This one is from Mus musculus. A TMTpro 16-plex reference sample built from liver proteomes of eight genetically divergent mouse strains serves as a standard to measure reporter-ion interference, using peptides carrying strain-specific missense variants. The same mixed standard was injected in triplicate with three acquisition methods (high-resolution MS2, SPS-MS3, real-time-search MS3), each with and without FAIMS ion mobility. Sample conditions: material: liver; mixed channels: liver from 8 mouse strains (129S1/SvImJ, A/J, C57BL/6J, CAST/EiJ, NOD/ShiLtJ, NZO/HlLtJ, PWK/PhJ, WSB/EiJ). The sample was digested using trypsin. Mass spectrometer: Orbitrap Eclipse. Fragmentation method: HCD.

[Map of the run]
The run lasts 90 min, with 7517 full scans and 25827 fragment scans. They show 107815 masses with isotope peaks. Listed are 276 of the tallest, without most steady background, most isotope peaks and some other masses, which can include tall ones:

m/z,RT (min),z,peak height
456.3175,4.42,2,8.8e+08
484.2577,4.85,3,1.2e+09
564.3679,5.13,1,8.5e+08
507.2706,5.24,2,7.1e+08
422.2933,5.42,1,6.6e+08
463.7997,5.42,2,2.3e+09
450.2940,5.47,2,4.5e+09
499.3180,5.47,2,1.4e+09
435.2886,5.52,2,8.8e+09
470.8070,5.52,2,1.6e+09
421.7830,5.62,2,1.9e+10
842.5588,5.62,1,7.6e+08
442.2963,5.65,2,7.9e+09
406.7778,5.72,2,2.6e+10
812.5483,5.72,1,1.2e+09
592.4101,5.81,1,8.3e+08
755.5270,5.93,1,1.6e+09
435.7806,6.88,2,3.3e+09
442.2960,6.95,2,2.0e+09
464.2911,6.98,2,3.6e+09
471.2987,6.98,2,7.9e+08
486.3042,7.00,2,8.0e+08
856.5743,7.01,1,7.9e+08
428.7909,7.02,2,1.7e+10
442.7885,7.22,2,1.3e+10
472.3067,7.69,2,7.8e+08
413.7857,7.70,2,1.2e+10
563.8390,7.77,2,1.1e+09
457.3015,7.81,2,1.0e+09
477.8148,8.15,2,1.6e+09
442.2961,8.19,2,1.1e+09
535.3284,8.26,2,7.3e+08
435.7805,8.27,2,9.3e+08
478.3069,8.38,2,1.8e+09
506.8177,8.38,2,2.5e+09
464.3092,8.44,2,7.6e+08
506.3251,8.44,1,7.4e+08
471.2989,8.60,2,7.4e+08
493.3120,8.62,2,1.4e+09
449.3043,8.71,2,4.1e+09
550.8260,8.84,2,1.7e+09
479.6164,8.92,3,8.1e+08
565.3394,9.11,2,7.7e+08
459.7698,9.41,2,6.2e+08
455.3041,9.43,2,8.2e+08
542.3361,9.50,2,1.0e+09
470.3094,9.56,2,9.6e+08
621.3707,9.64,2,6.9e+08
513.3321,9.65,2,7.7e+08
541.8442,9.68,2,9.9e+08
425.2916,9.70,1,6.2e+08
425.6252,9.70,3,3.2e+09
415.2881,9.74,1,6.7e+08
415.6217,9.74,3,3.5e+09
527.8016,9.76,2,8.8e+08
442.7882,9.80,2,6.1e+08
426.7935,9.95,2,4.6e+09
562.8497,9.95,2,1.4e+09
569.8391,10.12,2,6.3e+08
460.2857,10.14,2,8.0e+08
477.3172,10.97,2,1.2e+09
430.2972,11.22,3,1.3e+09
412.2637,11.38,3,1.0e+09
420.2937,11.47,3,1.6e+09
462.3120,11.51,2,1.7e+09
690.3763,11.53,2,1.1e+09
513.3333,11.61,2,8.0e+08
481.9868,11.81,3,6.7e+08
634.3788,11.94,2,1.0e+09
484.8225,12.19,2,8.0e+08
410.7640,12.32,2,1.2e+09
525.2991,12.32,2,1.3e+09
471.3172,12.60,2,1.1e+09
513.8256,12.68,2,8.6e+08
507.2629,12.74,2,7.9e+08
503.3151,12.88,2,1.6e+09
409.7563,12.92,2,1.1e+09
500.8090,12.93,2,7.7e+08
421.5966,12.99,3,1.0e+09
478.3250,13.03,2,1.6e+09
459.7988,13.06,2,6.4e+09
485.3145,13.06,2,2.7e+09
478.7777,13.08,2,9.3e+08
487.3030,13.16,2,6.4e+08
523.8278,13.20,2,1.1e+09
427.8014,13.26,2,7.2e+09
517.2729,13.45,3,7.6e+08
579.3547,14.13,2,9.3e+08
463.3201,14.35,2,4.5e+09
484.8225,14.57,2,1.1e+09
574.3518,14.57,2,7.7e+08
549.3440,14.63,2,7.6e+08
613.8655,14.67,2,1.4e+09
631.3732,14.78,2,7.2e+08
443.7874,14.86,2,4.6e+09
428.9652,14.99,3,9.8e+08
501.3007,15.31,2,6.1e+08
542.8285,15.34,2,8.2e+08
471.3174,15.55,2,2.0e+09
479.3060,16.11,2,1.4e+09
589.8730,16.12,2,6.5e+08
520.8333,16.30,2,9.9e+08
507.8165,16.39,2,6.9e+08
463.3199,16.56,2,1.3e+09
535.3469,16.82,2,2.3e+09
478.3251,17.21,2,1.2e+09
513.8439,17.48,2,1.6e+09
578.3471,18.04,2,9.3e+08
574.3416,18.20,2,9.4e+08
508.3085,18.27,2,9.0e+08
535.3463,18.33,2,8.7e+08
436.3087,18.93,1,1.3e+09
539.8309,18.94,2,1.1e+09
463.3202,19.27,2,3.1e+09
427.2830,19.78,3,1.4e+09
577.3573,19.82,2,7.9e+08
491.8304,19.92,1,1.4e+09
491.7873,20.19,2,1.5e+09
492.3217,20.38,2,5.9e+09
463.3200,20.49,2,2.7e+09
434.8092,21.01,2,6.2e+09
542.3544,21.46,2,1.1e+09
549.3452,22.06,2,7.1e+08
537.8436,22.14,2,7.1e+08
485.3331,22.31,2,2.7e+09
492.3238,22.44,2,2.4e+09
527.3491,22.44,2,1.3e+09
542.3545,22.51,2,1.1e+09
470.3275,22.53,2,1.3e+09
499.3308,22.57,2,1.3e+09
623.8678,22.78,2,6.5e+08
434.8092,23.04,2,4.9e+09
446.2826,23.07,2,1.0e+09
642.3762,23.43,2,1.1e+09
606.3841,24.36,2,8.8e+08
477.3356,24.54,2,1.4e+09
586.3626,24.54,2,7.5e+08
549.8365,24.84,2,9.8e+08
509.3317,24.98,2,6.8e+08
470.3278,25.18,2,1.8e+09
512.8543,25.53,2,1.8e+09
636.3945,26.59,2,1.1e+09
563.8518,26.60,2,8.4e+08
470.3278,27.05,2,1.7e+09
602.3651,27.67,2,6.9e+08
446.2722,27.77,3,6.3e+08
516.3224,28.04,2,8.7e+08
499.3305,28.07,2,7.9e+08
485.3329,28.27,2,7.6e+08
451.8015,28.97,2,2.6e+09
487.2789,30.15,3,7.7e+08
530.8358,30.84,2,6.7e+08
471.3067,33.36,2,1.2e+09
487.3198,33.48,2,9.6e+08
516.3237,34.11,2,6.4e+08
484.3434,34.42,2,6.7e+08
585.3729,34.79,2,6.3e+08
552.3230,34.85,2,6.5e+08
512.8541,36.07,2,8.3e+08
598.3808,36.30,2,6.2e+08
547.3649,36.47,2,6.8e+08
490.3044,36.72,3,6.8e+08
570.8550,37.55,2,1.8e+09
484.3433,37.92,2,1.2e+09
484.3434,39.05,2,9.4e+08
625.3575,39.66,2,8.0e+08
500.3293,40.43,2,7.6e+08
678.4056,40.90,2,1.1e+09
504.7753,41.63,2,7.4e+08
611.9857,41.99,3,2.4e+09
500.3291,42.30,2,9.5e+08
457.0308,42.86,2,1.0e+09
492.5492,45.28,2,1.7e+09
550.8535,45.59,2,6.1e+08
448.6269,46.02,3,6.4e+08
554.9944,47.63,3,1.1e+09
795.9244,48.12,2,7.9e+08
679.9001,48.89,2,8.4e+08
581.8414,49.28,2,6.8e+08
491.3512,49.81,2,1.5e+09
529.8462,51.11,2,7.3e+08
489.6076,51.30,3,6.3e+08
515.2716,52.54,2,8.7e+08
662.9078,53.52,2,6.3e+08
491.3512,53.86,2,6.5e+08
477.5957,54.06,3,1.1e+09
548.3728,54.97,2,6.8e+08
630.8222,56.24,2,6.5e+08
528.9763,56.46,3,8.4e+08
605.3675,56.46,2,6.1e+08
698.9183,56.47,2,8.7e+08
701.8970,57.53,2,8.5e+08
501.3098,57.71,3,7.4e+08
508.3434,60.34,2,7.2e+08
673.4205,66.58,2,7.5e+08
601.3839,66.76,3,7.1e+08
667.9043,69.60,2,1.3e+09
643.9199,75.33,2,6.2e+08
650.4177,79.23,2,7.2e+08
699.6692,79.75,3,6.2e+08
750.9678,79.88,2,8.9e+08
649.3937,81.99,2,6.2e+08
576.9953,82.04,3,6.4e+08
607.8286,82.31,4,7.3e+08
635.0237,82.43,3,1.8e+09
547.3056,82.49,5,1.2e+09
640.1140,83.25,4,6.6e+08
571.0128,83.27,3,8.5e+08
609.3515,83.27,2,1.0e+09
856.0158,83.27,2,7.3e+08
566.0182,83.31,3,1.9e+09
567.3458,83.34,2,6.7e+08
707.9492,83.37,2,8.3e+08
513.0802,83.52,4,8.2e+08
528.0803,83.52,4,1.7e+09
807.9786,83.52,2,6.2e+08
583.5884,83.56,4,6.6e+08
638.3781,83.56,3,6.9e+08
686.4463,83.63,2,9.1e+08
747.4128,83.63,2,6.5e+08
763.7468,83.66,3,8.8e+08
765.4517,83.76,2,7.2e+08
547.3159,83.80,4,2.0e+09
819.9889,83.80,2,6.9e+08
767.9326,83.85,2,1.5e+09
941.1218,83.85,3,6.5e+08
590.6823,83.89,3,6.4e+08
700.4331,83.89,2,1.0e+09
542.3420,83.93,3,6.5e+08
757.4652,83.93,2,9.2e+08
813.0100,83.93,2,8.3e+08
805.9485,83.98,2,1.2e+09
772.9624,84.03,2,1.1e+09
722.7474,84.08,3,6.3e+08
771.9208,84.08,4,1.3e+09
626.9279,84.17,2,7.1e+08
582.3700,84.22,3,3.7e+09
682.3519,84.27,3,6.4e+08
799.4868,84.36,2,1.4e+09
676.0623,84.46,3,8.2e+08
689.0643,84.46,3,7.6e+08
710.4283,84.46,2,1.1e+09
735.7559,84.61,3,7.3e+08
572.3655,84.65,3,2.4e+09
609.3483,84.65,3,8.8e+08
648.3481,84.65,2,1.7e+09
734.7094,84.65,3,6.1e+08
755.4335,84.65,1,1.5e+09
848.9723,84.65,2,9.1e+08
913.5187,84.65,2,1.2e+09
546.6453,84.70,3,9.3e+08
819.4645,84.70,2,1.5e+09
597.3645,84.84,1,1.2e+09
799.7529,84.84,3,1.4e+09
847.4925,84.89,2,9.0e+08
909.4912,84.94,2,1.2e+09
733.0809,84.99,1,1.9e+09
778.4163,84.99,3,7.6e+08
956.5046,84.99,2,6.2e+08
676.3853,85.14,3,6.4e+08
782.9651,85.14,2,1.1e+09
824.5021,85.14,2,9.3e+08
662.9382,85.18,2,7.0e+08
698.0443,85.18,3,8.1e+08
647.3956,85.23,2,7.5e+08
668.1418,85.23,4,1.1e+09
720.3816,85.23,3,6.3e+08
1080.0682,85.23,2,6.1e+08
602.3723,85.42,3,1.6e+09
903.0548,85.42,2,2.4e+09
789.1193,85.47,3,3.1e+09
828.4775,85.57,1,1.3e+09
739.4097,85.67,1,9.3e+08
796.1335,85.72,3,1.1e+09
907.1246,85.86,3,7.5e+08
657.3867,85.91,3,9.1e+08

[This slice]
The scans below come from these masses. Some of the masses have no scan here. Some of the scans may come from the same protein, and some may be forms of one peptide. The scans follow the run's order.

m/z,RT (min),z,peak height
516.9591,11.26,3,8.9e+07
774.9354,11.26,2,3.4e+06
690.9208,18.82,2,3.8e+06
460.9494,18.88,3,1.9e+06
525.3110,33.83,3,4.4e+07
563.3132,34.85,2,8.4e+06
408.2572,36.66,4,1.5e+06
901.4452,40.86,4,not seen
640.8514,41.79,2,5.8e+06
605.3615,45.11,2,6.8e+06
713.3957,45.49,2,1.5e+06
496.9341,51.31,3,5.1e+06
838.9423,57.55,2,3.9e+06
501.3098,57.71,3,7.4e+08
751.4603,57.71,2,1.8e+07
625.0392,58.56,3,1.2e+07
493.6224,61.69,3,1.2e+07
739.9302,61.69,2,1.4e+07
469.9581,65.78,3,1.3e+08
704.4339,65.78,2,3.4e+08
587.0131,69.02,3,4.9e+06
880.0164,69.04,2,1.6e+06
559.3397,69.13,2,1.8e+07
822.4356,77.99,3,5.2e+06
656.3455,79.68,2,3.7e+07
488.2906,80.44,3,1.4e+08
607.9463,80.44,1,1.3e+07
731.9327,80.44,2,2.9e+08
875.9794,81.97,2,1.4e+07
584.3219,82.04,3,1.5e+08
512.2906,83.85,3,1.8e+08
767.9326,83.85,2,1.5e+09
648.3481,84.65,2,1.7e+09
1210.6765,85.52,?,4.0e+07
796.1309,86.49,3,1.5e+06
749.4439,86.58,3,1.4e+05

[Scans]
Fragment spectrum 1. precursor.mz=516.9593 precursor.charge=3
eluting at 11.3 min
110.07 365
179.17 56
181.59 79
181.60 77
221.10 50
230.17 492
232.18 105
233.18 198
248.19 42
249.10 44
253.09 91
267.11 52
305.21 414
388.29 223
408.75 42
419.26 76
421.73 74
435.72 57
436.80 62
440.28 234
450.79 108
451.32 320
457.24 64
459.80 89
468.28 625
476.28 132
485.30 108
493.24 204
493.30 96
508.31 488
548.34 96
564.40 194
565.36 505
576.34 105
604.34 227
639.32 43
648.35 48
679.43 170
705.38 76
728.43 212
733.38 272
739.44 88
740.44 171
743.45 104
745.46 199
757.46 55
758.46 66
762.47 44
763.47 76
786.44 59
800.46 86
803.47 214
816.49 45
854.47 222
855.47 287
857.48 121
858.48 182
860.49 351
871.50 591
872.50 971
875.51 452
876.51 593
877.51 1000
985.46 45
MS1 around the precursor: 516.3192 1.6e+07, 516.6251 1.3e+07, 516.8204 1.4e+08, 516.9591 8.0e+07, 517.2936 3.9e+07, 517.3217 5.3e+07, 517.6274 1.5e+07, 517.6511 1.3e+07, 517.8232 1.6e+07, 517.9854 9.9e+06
Proposed sequence: [+304.2071]-NGQEHDIK[+304.2071] (prob. 99%)
Explained peaks: 451.32 y1 | 564.40 y2 | 679.43 y3 | 816.49 y4 | 408.75 y4^2+ | 419.26 b1 | 476.28 b2 | 604.34 b3 | 733.38 b4 | 435.72 b5^2+ | 985.46 b6 | 493.24 b6^2+ | 576.34 a3 | 705.38 a4 | 110.07 imm. H | 305.21 intact tag

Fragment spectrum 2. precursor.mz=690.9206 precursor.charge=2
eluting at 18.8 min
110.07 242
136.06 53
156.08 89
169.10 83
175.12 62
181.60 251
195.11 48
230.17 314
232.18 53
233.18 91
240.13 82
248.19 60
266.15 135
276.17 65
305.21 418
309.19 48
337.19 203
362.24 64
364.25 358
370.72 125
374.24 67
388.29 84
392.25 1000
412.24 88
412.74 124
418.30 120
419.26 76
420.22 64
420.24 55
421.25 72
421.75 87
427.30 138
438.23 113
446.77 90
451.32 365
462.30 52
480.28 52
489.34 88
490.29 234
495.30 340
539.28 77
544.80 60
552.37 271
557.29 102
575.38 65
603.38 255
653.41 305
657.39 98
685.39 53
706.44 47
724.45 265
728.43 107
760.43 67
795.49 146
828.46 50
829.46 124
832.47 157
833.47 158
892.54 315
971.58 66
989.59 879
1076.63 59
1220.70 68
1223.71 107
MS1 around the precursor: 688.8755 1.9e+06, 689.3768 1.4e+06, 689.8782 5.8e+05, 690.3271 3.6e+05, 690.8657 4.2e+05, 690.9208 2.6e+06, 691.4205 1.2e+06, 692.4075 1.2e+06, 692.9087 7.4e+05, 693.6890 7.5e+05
Proposed sequence: [+304.2071]-SPPAATTK[+304.2071] (prob. 99%)
Explained peaks: 451.32 y1 | 552.37 y2 | 653.41 y3 | 724.45 y4 | 795.49 y5 | 892.54 y6 | 446.77 y6^2+ | 989.59 y7 | 495.30 y7^2+ | 392.25 b1 | 657.39 b4 | 728.43 b5 | 706.44 y4-H2O | 971.58 y7-H2O | 364.25 a1 | 169.10 internal PA | 195.11 internal PP | 240.13 internal PAA | 266.15 internal PPA | 337.19 internal PPAA | 438.23 internal PPAAT | 539.28 internal PPAATT | 305.21 intact tag

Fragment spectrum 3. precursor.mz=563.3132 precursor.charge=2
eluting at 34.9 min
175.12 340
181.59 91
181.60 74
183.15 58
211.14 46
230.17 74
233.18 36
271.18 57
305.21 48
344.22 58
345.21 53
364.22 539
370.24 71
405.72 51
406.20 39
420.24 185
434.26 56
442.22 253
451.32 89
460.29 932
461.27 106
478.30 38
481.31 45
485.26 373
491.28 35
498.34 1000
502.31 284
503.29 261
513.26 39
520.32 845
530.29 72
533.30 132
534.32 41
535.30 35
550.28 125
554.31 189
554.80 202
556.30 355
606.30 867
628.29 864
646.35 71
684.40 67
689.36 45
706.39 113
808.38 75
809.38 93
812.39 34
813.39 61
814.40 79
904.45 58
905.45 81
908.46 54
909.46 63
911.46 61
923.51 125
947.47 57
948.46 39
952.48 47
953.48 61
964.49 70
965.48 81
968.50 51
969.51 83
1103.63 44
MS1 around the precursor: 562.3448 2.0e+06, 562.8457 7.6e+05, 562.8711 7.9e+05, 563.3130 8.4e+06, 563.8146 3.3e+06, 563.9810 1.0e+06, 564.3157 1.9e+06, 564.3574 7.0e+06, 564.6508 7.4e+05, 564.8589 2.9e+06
Proposed sequence: [+304.2071]-DADPILR plus a sodium ion in place of a proton (+21.982 Da), site not determined (prob. 85%)
Explained peaks: 175.12 y1 | 498.34 y4 | 684.40 y6 | 442.22 b1 | 513.26 b2 | 628.29 b3 | 271.18 y2-NH3 | 481.31 y4-NH3 | 485.26 a2 | 554.31 p-H2O^2+ | 554.80 p-NH3^2+ | 305.21 intact tag

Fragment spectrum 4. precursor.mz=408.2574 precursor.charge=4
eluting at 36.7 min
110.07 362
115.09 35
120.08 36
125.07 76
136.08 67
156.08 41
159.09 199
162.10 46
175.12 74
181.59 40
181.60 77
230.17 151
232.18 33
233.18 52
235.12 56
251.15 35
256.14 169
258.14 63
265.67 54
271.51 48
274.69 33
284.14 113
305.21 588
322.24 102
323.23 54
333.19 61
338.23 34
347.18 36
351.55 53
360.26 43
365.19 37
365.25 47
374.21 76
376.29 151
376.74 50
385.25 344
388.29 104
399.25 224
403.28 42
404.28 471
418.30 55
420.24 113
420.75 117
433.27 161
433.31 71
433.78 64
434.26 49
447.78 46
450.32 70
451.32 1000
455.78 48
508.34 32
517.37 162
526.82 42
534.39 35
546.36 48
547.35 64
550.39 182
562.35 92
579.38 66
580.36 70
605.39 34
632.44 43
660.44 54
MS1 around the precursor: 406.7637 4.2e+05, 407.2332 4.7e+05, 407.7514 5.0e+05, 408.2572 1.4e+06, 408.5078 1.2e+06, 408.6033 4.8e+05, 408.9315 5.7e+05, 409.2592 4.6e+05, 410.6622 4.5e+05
Proposed sequence: K[+304.2071]NIHPWVK[+304.2071] (prob. 65%); alternatively [+304.2071]-KNIHPWVK[+304.2071] (prob. 30%)
Explained peaks under the best match: 451.32 y1 | 550.39 y2 | 547.35 b2 | 660.44 b3 | 399.25 b4^2+ | 447.78 b5^2+ | 433.31 y1-H2O | 265.67 b2-NH3^2+ | 632.44 a3 | 365.19 internal NIH | 110.07 imm. H | 159.09 imm. W | 305.21 intact tag

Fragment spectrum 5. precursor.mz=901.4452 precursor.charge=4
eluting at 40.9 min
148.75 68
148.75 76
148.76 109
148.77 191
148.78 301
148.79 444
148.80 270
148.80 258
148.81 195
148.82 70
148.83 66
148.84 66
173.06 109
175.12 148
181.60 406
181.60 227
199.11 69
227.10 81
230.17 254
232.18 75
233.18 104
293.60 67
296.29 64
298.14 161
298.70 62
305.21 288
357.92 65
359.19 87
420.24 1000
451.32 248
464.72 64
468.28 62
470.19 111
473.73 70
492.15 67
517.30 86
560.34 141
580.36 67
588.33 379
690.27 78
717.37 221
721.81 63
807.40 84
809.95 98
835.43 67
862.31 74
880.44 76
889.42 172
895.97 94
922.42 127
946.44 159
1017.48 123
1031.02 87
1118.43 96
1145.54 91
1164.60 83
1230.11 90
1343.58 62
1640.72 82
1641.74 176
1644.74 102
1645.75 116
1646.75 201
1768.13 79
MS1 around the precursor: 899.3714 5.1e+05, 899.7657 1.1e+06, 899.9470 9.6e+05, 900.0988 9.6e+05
Proposed sequence: unidentified

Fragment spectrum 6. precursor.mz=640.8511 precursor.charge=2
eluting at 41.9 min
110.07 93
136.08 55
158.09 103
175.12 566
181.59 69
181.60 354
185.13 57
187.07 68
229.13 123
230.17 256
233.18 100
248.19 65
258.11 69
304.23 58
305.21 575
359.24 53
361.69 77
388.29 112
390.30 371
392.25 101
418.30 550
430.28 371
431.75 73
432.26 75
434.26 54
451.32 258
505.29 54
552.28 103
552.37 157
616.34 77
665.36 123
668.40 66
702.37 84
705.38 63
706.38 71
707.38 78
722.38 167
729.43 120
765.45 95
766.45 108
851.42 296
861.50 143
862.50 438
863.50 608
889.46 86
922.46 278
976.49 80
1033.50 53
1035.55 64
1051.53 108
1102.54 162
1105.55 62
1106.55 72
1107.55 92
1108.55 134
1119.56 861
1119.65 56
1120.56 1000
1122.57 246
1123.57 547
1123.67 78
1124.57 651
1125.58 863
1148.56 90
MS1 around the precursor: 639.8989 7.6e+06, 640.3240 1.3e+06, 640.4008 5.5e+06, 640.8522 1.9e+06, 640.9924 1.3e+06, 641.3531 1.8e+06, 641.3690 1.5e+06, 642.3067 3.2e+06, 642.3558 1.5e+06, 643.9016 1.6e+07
Proposed sequence: [+304.2071]-SC[+57.0215]LGEALAR (prob. 98%)
Explained peaks: 175.12 y1 | 359.24 y3 | 430.28 y4 | 616.34 y6 | 729.43 y7 | 889.46 y8 | 392.25 b1 | 552.28 b2 | 665.36 b3 | 722.38 b4 | 851.42 b5 | 922.46 b6 | 1035.55 b7 | 158.09 y1-NH3 | 229.13 y2-NH3 | 258.11 internal GEA | 305.21 intact tag

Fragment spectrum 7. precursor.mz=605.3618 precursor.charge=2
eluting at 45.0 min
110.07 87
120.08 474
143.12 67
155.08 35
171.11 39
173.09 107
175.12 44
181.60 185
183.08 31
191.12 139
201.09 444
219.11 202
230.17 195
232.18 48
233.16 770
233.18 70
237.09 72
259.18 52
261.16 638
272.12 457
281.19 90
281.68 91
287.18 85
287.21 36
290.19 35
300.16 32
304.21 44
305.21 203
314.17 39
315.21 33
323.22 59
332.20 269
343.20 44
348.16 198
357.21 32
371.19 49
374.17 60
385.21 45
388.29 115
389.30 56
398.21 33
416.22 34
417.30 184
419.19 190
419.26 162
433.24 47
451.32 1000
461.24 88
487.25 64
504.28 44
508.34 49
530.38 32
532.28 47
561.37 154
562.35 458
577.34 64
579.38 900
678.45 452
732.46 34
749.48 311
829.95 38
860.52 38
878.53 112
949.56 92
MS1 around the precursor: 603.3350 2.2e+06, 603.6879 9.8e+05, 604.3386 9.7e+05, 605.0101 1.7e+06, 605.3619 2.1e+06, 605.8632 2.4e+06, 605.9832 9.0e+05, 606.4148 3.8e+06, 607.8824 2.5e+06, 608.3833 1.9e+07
Proposed sequence: LFAEAVQK[+304.2071] (prob. 99%)
Explained peaks: 451.32 y1 | 579.38 y2 | 678.45 y3 | 749.48 y4 | 878.53 y5 | 949.56 y6 | 261.16 b2 | 332.20 b3 | 461.24 b4 | 532.28 b5 | 561.37 y2-H2O | 562.35 y2-NH3 | 732.46 y4-NH3 | 860.52 y5-H2O | 233.16 a2 | 433.24 a4 | 504.28 a5 | 143.12 internal AV-CO | 171.11 internal AV | 173.09 internal AE-CO | 183.08 internal AE-H2O | 191.12 internal FA-CO | 201.09 internal AE | 219.11 internal FA | 272.12 internal AEA | 300.16 internal EAV | 348.16 internal FAE | 371.19 internal AEAV | 419.19 internal FAEA | 120.08 imm. F | 305.21 intact tag

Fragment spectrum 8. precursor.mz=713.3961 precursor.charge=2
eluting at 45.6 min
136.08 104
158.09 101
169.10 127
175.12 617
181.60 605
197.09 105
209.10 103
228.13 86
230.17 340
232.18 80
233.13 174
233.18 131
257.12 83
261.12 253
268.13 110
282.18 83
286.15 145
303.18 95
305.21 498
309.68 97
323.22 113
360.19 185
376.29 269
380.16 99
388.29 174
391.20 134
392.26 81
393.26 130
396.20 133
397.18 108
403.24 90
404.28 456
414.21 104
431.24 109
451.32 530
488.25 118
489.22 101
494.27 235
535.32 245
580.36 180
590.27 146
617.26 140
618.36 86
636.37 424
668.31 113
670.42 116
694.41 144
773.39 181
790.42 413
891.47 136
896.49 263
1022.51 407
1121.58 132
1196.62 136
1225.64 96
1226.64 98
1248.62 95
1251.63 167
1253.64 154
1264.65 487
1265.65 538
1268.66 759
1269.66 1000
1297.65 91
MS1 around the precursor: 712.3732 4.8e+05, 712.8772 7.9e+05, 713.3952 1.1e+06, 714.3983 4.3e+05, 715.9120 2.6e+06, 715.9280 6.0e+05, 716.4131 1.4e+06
Proposed sequence: [+304.2071]-VMTPYVQQR (prob. 99%)
Explained peaks: 175.12 y1 | 303.18 y2 | 431.24 y3 | 790.42 y6 | 891.47 y7 | 1022.51 y8 | 404.28 b1 | 535.32 b2 | 636.37 b3 | 896.49 b5 | 158.09 y1-NH3 | 286.15 y2-NH3 | 414.21 y3-NH3 | 773.39 y6-NH3 | 618.36 b3-H2O | 376.29 a1 | 360.19 internal PYV | 488.25 internal PYVQ | 136.08 imm. Y | 305.21 intact tag

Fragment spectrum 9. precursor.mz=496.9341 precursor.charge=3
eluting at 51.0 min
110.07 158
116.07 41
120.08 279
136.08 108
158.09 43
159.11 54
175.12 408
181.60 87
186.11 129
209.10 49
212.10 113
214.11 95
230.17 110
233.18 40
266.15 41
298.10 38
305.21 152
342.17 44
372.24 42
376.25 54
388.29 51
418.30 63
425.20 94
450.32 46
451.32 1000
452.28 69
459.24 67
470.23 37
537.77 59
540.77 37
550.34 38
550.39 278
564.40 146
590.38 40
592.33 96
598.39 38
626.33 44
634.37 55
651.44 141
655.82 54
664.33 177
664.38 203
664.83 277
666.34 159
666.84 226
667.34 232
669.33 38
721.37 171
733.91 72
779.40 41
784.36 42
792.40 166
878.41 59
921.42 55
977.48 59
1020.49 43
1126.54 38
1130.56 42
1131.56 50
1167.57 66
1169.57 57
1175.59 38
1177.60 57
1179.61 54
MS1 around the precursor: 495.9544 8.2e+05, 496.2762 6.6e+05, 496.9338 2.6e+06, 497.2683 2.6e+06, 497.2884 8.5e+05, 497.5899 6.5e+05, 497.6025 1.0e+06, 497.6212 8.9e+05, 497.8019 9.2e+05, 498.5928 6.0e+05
Proposed sequence: [+304.2071]-FVHDNYVIR with a sodium ion in place of a proton (+21.982 Da); the site is not settled (prob. 90%)
Explained peaks: 175.12 y1 | 550.34 y4 | 664.38 y5 | 452.28 b1 | 470.23 b5^2+ | 158.09 y1-NH3 | 784.36 y6-NH3 | 921.42 y7-NH3 | 1020.49 y8-NH3 | 110.07 imm. H | 120.08 imm. F | 136.08 imm. Y | 305.21 intact tag

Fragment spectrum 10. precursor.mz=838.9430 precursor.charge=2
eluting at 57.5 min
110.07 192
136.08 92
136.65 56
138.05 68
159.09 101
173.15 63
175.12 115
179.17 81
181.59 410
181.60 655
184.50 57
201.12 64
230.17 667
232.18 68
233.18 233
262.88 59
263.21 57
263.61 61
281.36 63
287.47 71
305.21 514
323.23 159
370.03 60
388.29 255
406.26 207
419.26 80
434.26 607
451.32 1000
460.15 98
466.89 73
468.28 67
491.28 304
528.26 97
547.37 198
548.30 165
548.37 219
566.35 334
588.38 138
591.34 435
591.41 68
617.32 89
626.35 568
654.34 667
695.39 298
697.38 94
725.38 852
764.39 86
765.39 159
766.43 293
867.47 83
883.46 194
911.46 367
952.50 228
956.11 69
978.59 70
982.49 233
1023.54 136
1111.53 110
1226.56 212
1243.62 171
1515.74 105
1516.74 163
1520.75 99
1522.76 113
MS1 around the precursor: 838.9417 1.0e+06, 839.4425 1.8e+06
Proposed sequence: [+304.2071]-EGYAWAEDK[+304.2071] (prob. 99%)
Explained peaks: 451.32 y1 | 566.35 y2 | 695.39 y3 | 766.43 y4 | 952.50 y5 | 1023.54 y6 | 1243.62 y8 | 434.26 b1 | 491.28 b2 | 654.34 b3 | 725.38 b4 | 911.46 b5 | 982.49 b6 | 1111.53 b7 | 1226.56 b8 | 406.26 a1 | 626.35 a3 | 697.38 a4 | 883.46 a5 | 136.08 imm. Y | 159.09 imm. W | 305.21 intact tag

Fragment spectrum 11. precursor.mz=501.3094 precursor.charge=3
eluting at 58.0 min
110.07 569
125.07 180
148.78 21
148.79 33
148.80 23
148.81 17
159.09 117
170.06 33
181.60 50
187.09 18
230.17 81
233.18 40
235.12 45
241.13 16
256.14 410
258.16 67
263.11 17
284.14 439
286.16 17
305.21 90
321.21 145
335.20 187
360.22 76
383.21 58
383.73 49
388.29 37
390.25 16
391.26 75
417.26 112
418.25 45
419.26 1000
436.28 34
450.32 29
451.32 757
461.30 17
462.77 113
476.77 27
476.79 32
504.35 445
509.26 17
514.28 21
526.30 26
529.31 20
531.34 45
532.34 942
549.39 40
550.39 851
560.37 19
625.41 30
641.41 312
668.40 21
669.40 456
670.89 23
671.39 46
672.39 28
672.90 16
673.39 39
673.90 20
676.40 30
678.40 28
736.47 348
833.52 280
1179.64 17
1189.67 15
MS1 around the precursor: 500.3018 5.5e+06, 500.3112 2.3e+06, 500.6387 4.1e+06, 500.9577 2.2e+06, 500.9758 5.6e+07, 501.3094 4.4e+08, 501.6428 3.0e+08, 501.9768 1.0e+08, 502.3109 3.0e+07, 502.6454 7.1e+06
Proposed sequence: [+304.2071]-NIHPWVK[+304.2071] (prob. 99%)
Explained peaks: 451.32 y1 | 550.39 y2 | 736.47 y3 | 833.52 y4 | 417.26 y4^2+ | 419.26 b1 | 532.34 b2 | 669.40 b3 | 335.20 b3^2+ | 383.73 b4^2+ | 476.77 b5^2+ | 526.30 b6^2+ | 360.22 y3-NH3^2+ | 391.26 a1 | 504.35 a2 | 641.41 a3 | 235.12 internal HP | 256.14 internal PW-CO | 258.16 internal WV-CO | 284.14 internal PW | 286.16 internal WV | 383.21 internal PWV | 110.07 imm. H | 159.09 imm. W | 305.21 intact tag

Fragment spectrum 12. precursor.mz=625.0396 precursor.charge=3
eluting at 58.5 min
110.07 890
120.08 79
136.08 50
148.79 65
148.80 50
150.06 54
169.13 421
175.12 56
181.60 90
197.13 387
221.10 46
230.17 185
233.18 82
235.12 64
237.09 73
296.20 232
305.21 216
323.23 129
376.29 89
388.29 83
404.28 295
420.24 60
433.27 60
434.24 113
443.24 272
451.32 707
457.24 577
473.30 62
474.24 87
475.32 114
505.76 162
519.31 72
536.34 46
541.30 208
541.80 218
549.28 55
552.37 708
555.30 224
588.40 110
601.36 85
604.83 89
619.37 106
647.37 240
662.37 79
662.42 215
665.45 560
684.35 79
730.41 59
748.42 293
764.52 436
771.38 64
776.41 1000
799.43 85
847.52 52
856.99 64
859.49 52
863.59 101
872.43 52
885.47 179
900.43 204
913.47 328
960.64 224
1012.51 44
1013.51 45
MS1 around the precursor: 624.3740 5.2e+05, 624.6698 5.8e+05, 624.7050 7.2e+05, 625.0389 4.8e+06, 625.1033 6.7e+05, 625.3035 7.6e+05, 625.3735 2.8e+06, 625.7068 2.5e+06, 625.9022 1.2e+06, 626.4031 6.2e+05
Proposed sequence: [+304.2071]-VS[+27.9949]QEHPVVLTK[+304.2071] (prob. 85%)
Explained peaks: 451.32 y1 | 552.37 y2 | 665.45 y3 | 764.52 y4 | 863.59 y5 | 960.64 y6 | 404.28 b1 | 519.31 b2 | 647.37 b3 | 776.41 b4 | 913.47 b5 | 457.24 b5^2+ | 505.76 b6^2+ | 555.30 b7^2+ | 604.83 b8^2+ | 376.29 a1 | 748.42 a4 | 885.47 a5 | 169.13 internal PV-CO | 197.13 internal PV | 235.12 internal HP | 296.20 internal PVV | 110.07 imm. H | 305.21 intact tag

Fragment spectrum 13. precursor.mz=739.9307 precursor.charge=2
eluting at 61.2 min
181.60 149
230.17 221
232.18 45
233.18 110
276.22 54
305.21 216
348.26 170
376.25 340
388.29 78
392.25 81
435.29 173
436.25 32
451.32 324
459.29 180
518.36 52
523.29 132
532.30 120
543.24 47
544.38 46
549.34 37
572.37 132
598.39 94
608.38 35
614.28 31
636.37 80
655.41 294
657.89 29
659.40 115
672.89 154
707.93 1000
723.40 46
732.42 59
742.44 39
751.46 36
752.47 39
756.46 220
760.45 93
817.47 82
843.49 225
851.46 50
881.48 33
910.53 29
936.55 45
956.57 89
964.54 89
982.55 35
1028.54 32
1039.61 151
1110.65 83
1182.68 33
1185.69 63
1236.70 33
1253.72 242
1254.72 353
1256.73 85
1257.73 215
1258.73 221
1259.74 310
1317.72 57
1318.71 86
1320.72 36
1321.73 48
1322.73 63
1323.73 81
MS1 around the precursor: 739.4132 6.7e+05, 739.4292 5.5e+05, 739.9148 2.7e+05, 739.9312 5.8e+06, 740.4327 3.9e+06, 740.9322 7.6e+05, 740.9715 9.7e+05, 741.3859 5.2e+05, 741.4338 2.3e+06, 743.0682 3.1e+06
Proposed sequence: [+304.2071]-AM[+15.9949]LSTGFK[+304.2071] (prob. 99%)
Explained peaks: 451.32 y1 | 598.39 y2 | 655.41 y3 | 756.46 y4 | 843.49 y5 | 956.57 y6 | 376.25 b1 | 523.29 b2 | 636.37 b3 | 723.40 b4 | 881.48 b6 | 1028.54 b7 | 1039.61 y7-CH4SO | 459.29 b2-CH4SO | 572.37 b3-CH4SO | 659.40 b4-CH4SO | 760.45 b5-CH4SO | 817.47 b6-CH4SO | 964.54 b7-CH4SO | 348.26 a1 | 608.38 a3 | 707.93 p-CH4SO^2+ | 305.21 intact tag

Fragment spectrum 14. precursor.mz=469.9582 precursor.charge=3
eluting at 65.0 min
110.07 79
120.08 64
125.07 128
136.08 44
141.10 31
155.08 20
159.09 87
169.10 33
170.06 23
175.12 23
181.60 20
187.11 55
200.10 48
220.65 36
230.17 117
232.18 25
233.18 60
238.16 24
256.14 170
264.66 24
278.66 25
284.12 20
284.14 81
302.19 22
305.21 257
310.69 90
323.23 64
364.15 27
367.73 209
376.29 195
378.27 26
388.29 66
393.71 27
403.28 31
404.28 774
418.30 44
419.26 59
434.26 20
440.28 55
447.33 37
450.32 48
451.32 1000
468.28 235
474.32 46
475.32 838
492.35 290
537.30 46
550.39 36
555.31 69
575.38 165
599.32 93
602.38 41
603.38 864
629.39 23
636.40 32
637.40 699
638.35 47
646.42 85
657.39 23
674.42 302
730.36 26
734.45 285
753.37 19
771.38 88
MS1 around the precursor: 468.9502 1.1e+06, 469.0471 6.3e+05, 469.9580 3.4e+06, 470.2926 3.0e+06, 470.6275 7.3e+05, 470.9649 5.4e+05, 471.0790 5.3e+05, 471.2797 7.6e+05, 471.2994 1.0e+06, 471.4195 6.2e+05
Proposed sequence: [+304.2071]-VAQAPWK[+304.2071] (prob. 99%)
Explained peaks: 451.32 y1 | 637.40 y2 | 734.45 y3 | 367.73 y3^2+ | 404.28 b1 | 475.32 b2 | 603.38 b3 | 674.42 b4 | 310.69 y2-NH3^2+ | 657.39 b4-NH3 | 376.29 a1 | 447.33 a2 | 575.38 a3 | 646.42 a4 | 141.10 internal AP-CO | 169.10 internal AP | 200.10 internal AQ | 256.14 internal PW-CO | 284.14 internal PW | 159.09 imm. W | 305.21 intact tag

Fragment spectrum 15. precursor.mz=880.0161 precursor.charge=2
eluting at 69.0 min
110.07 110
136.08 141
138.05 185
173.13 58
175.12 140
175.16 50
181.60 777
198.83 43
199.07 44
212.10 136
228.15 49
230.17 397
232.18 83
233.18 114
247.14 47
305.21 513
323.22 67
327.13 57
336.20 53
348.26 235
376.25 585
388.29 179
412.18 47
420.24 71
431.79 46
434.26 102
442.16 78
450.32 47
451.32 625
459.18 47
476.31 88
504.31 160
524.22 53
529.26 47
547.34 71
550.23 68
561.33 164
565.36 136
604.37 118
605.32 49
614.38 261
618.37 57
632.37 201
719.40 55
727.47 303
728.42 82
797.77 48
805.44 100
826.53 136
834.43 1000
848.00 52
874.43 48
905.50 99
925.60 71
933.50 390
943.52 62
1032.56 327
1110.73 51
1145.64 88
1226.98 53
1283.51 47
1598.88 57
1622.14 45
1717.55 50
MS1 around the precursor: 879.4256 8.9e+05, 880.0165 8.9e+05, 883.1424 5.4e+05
Proposed sequence: [+304.2071]-AQGASDVVLYK[+304.2071] (prob. 99%)
Explained peaks: 451.32 y1 | 614.38 y2 | 727.47 y3 | 826.53 y4 | 925.60 y5 | 376.25 b1 | 504.31 b2 | 561.33 b3 | 632.37 b4 | 719.40 b5 | 834.43 b6 | 933.50 b7 | 1032.56 b8 | 1145.64 b9 | 348.26 a1 | 476.31 a2 | 604.37 a4 | 905.50 a7 | 136.08 imm. Y | 305.21 intact tag

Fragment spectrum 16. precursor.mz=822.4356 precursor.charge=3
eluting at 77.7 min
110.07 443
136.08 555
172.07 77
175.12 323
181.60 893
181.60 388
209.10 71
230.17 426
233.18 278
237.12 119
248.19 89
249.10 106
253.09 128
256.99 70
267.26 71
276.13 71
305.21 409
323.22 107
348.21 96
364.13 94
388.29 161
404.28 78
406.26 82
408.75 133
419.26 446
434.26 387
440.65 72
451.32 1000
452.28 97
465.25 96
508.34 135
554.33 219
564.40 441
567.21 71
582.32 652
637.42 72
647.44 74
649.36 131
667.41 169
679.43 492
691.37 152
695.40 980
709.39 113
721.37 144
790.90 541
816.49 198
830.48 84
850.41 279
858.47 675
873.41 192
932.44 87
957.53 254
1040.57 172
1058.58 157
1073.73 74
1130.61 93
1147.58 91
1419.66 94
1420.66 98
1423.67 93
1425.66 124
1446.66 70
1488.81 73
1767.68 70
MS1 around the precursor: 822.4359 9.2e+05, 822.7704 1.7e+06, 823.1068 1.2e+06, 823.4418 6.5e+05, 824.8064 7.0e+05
Relative to scan 1, the neutral mass is about 916.43 Da heavier. The peaks in common include scan 1's b1, y1, y2, y3, y4 and y4^2+.
Proposed sequence: [+304.2071]-NYLYVTYNGQEHDIK[+304.2071] (prob. 99%)
Explained peaks: 451.32 y1 | 564.40 y2 | 679.43 y3 | 816.49 y4 | 408.75 y4^2+ | 1130.61 y7 | 419.26 b1 | 582.32 b2 | 695.40 b3 | 858.47 b4 | 957.53 b5 | 1058.58 b6 | 1040.57 b6-H2O | 554.33 a2 | 667.41 a3 | 830.48 a4 | 172.07 internal NG | 253.09 internal HD | 110.07 imm. H | 136.08 imm. Y | 305.21 intact tag

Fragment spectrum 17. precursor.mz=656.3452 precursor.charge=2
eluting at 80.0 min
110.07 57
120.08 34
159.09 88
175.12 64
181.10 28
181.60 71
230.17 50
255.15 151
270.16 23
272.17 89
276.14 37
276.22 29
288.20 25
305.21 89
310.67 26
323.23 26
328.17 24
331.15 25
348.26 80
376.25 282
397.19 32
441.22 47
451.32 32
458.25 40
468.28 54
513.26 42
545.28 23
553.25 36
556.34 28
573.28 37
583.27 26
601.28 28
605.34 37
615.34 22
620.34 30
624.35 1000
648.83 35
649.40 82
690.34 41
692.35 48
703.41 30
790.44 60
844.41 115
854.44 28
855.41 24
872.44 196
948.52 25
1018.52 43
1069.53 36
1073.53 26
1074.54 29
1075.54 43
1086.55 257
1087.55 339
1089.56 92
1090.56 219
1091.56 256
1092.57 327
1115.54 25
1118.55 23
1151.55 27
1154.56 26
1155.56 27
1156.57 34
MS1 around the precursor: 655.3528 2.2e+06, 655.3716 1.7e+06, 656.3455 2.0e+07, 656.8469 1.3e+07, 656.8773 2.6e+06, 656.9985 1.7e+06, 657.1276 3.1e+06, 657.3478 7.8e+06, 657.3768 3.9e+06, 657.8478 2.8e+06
Proposed sequence: [+304.2071]-APM[+15.9949]FSWPR (prob. 99%)
Explained peaks: 175.12 y1 | 272.17 y2 | 458.25 y3 | 545.28 y4 | 692.35 y5 | 376.25 b1 | 620.34 b3 | 854.44 b5 | 255.15 y2-NH3 | 441.22 y3-NH3 | 872.44 y7-CH4SO | 556.34 b3-CH4SO | 703.41 b4-CH4SO | 790.44 b5-CH4SO | 348.26 a1 | 624.35 p-CH4SO^2+ | 120.08 imm. F | 159.09 imm. W | 305.21 intact tag

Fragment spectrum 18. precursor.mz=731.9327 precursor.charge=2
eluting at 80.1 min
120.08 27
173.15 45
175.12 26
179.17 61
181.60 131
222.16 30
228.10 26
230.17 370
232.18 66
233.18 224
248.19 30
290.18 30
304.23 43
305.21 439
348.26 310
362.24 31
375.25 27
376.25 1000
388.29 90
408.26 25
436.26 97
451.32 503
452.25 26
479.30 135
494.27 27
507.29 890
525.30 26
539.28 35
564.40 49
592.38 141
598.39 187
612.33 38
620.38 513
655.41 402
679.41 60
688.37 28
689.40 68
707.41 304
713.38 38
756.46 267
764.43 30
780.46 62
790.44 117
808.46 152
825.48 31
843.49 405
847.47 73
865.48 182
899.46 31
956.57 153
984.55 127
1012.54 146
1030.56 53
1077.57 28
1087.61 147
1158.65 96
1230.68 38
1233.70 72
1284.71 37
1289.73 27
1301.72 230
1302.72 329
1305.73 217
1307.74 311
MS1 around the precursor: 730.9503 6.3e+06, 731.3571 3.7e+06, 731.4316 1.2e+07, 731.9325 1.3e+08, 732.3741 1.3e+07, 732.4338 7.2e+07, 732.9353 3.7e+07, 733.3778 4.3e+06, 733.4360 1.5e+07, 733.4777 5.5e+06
Relative to scan 13, this peptide measures about 16.00 Da lighter. Recurring here: that scan's b1, y1, y2, y3, y4, y5 and y6. Shifted by that mass: that scan's b2 to 507.29, b3 to 620.38, b4 to 707.41, b6 to 865.48, b7 to 1012.54.
Proposed sequence: [+304.2071]-AMLSTGFK[+304.2071] (prob. 99%)
Explained peaks: 451.32 y1 | 598.39 y2 | 655.41 y3 | 756.46 y4 | 843.49 y5 | 956.57 y6 | 1087.61 y7 | 376.25 b1 | 507.29 b2 | 620.38 b3 | 707.41 b4 | 808.46 b5 | 865.48 b6 | 1012.54 b7 | 825.48 y5-H2O | 689.40 b4-H2O | 790.44 b5-H2O | 847.47 b6-H2O | 348.26 a1 | 479.30 a2 | 592.38 a3 | 679.41 a4 | 780.46 a5 | 984.55 a7 | 120.08 imm. F | 305.21 intact tag

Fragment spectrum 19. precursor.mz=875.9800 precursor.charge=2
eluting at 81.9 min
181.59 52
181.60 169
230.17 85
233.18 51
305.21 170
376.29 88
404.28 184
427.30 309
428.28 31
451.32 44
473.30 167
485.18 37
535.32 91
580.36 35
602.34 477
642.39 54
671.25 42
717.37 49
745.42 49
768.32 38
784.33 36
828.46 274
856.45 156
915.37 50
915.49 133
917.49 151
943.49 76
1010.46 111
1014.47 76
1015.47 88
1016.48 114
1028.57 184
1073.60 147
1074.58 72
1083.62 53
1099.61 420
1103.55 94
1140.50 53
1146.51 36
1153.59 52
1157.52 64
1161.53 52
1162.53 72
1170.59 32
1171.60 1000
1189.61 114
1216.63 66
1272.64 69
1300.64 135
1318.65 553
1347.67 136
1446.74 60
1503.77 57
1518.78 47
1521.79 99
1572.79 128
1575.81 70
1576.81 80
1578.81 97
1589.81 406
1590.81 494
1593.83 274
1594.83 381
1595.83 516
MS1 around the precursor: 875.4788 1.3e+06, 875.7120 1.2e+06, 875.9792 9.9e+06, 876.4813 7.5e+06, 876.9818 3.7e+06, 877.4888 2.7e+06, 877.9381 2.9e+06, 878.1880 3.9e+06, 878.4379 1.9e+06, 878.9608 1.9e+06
Proposed sequence: [+304.2071]-VMIGESIDEK[+304.2071] with a sodium ion in place of a proton (+21.982 Da) (unlocalised) (prob. 90%)
Explained peaks: 451.32 y1 | 580.36 y2 | 717.37 y3 | 917.49 y5 | 1103.55 y7 | 1216.63 y8 | 1347.67 y9 | 404.28 b1 | 535.32 b2 | 1171.60 b8 | 1300.64 b9 | 1153.59 b8-H2O | 376.29 a1 | 1272.64 a9 | 305.21 intact tag

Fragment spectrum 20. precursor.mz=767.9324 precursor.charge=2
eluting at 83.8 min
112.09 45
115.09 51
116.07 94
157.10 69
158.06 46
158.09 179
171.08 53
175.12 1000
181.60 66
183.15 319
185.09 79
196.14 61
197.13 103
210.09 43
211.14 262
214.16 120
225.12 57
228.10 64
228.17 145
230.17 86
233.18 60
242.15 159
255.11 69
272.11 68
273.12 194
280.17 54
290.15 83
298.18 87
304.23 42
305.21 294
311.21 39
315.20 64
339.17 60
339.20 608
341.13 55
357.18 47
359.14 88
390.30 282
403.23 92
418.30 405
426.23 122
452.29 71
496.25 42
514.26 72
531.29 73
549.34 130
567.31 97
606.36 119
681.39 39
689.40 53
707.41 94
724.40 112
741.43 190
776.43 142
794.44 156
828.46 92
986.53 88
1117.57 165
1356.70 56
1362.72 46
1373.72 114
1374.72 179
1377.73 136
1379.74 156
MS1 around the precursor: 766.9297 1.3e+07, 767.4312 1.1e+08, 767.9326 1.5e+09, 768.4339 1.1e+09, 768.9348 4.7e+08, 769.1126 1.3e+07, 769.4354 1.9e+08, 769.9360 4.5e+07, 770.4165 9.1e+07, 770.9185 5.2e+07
Proposed sequence: [+304.2071]-IMGTSPLQIDR (prob. 99%)
Explained peaks: 175.12 y1 | 290.15 y2 | 403.23 y3 | 531.29 y4 | 741.43 y6 | 828.46 y7 | 986.53 y9 | 1117.57 y10 | 418.30 b1 | 549.34 b2 | 606.36 b3 | 707.41 b4 | 794.44 b5 | 158.09 y1-NH3 | 273.12 y2-NH3 | 514.26 y4-NH3 | 724.40 y6-NH3 | 689.40 b4-H2O | 776.43 b5-H2O | 390.30 a1 | 157.10 internal SP-CO | 183.15 internal PL-CO | 185.09 internal SP | 211.14 internal PL | 214.16 internal LQ-CO | 242.15 internal LQ | 280.17 internal SPL-H2O | 298.18 internal SPL | 339.20 internal PLQ | 357.18 internal QID | 426.23 internal SPLQ | 452.29 internal PLQI | 567.31 internal PLQID | 112.09 imm. R-NH3 | 305.21 intact tag

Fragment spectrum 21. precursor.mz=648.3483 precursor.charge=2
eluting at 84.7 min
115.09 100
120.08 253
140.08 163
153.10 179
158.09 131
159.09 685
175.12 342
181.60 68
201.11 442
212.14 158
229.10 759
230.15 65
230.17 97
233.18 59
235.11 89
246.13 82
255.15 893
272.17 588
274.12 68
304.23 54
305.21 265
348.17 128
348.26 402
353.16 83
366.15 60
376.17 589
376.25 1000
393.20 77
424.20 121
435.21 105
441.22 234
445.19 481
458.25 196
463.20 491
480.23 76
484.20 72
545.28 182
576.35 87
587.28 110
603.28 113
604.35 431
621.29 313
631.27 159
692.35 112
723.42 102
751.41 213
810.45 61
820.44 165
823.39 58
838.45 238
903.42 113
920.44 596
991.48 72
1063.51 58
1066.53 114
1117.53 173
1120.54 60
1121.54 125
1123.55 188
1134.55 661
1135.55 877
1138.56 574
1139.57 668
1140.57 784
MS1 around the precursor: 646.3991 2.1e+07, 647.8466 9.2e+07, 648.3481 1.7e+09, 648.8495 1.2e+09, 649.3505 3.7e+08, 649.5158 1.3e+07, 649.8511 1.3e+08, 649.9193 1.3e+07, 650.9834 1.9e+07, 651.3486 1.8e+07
Against scan 17, this peptide measures about 15.99 Da lighter. The peaks in common include scan 17's b1, y1, y2, y3, y4 and y5. Shifted by that mass: that scan's b3 to 604.35, b5 to 838.45.
Proposed sequence: [+304.2071]-APMFSWPR (prob. 99%)
Explained peaks: 175.12 y1 | 272.17 y2 | 458.25 y3 | 545.28 y4 | 692.35 y5 | 823.39 y6 | 920.44 y7 | 376.25 b1 | 604.35 b3 | 751.41 b4 | 838.45 b5 | 158.09 y1-NH3 | 255.15 y2-NH3 | 441.22 y3-NH3 | 903.42 y7-NH3 | 820.44 b5-H2O | 348.26 a1 | 576.35 a3 | 723.42 a4 | 810.45 a5 | 201.11 internal PM-CO | 229.10 internal PM | 235.11 internal FS | 246.13 internal SW-CO | 274.12 internal SW | 366.15 internal MFS | 376.17 internal PMF | 463.20 internal PMFS | 120.08 imm. F | 159.09 imm. W | 305.21 intact tag

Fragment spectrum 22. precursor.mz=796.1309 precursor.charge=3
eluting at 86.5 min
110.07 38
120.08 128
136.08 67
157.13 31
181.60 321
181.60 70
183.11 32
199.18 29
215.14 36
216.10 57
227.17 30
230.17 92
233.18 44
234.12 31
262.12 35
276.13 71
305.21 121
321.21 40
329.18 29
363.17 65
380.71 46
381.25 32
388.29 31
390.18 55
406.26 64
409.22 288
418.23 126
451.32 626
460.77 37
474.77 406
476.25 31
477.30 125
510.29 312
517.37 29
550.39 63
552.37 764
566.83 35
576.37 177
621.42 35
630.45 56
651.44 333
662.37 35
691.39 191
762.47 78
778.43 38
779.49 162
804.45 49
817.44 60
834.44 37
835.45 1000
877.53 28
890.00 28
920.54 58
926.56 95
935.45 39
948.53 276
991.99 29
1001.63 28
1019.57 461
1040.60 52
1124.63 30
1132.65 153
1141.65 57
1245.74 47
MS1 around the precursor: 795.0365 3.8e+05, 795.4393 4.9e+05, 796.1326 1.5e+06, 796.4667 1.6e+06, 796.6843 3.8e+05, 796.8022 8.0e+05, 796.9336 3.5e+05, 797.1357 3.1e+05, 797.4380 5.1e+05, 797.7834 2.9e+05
Proposed sequence: [+304.2071]-TAVDSGIALLTNFQVTK[+304.2071] (prob. 99%)
Explained peaks: 451.32 y1 | 552.37 y2 | 651.44 y3 | 779.49 y4 | 926.56 y5 | 1040.60 y6 | 1141.65 y7 | 406.26 b1 | 477.30 b2 | 576.37 b3 | 691.39 b4 | 778.43 b5 | 835.45 b6 | 948.53 b7 | 1019.57 b8 | 1132.65 b9 | 1245.74 b10 | 762.47 y4-NH3 | 381.25 y4-H2O^2+ | 1124.63 y7-NH3 | 817.44 b6-H2O | 920.54 a7 | 199.18 internal LL-CO | 215.14 internal LT | 216.10 internal TN | 227.17 internal LL | 234.12 internal NF-CO | 262.12 internal NF | 276.13 internal FQ | 329.18 internal LTN | 363.17 internal TNF | 390.18 internal NFQ | 476.25 internal LTNF | 120.08 imm. F | 305.21 intact tag

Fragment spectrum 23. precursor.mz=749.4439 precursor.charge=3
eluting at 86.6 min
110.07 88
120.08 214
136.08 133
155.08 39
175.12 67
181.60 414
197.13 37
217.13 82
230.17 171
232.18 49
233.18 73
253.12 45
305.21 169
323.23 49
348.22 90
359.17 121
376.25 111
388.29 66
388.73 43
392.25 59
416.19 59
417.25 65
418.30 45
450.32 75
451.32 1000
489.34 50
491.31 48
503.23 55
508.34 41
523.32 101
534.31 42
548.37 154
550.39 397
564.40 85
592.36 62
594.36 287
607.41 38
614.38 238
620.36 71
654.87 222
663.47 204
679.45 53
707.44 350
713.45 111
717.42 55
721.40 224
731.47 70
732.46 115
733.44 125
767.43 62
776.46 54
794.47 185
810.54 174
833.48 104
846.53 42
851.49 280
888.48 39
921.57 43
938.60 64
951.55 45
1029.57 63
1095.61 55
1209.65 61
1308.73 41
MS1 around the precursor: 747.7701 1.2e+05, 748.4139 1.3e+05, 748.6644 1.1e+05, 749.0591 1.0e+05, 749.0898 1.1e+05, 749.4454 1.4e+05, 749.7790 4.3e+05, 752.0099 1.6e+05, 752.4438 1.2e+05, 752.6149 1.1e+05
Proposed sequence: [+304.2071]-AFAISGPFNVQFLVK[+304.2071] (prob. 99%)
Explained peaks: 451.32 y1 | 550.39 y2 | 663.47 y3 | 810.54 y4 | 938.60 y5 | 376.25 b1 | 523.32 b2 | 594.36 b3 | 707.44 b4 | 794.47 b5 | 851.49 b6 | 1095.61 b8 | 1209.65 b9 | 1308.73 b10 | 921.57 y5-NH3 | 776.46 b5-H2O | 833.48 b6-H2O | 679.45 a4 | 155.08 internal GP | 359.17 internal PFN | 416.19 internal GPFN | 120.08 imm. F | 305.21 intact tag

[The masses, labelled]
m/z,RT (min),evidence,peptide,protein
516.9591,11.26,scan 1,[+304.2071]-NGQEHDIK[+304.2071],Cps1
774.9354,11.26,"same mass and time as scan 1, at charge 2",[+304.2071]-NGQEHDIK[+304.2071],Cps1
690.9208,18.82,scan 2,[+304.2071]-SPPAATTK[+304.2071],Paqr9
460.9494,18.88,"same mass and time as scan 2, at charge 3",[+304.2071]-SPPAATTK[+304.2071],Paqr9
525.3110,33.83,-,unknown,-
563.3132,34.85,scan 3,"[+304.2071]-DADPILR and a sodium ion in place of a proton (+21.982 Da), position not fixed by the fragments",Cps1
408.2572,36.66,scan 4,K[+304.2071]NIHPWVK[+304.2071] (site uncertain),Cps1
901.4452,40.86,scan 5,unknown,-
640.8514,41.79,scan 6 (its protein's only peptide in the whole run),[+304.2071]-SC[+57.0215]LGEALAR,Cyp2d11 (or a close relative) (rests on one peptide)
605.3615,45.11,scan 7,LFAEAVQK[+304.2071],Cps1
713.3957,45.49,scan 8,[+304.2071]-VMTPYVQQR,Paqr9
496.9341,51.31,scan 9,[+304.2071]-FVHDNYVIR with a sodium ion in place of a proton (+21.982 Da); the site is not settled,Cps1
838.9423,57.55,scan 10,[+304.2071]-EGYAWAEDK[+304.2071],Rtcb
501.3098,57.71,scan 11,[+304.2071]-NIHPWVK[+304.2071],Cps1
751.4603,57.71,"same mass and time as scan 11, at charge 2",[+304.2071]-NIHPWVK[+304.2071],Cps1
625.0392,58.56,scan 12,[+304.2071]-VS[+27.9949]QEHPVVLTK[+304.2071],Cps1
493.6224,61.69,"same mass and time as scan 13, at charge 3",[+304.2071]-AM[+15.9949]LSTGFK[+304.2071],Cps1 (or a close relative)
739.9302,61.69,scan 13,[+304.2071]-AM[+15.9949]LSTGFK[+304.2071],Cps1 (or a close relative)
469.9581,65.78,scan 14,[+304.2071]-VAQAPWK[+304.2071],Cps1
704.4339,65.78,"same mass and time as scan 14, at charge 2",[+304.2071]-VAQAPWK[+304.2071],Cps1
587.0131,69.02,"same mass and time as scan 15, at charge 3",[+304.2071]-AQGASDVVLYK[+304.2071],Farsb
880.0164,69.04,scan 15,[+304.2071]-AQGASDVVLYK[+304.2071],Farsb
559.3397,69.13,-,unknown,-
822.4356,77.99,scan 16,[+304.2071]-NYLYVTYNGQEHDIK[+304.2071],Cps1
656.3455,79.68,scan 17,[+304.2071]-APM[+15.9949]FSWPR,Cps1
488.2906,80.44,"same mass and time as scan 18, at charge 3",[+304.2071]-AMLSTGFK[+304.2071],Cps1 (or a close relative)
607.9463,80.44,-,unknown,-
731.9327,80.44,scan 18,[+304.2071]-AMLSTGFK[+304.2071],Cps1 (or a close relative)
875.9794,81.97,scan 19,"[+304.2071]-VMIGESIDEK[+304.2071] plus a sodium ion in place of a proton (+21.982 Da), site not determined",Cps1
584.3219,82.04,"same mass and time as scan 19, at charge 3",[+304.2071]-VMIGESIDEK[+304.2071] + a sodium ion in place of a proton (+21.982 Da) (site open),Cps1
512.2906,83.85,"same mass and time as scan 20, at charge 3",[+304.2071]-IMGTSPLQIDR,Cps1
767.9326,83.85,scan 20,[+304.2071]-IMGTSPLQIDR,Cps1
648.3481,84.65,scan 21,[+304.2071]-APMFSWPR,Cps1
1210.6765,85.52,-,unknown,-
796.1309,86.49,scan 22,[+304.2071]-TAVDSGIALLTNFQVTK[+304.2071],Cps1
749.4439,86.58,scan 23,[+304.2071]-AFAISGPFNVQFLVK[+304.2071],Cps1

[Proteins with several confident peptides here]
- Scans 1, 3, 4, 7, 9, 11, 12, 13, 14, 16, 17, 18, 19, 20, 21, 22 and 23: 15 peptides of Carbamoyl-phosphate synthase [ammonia], mitochondrial (Cps1, Q8C196). These scans cover residues 935-942, 956-970, 1075-1085, 1101-1107, 1158-1168, 1233-1247, 1282-1291, 1310-1317, 1320-1326, 1349-1356, 1445-1453 and 1455-1479 of its 1500 residues. 1 of the peptides could also come from a close relative.
- Scans 2 and 8: 2 peptides of Membrane progesterone receptor epsilon (Paqr9, Q6TCG2). These scans cover residues 33-40 and 185-193 of its 375 residues.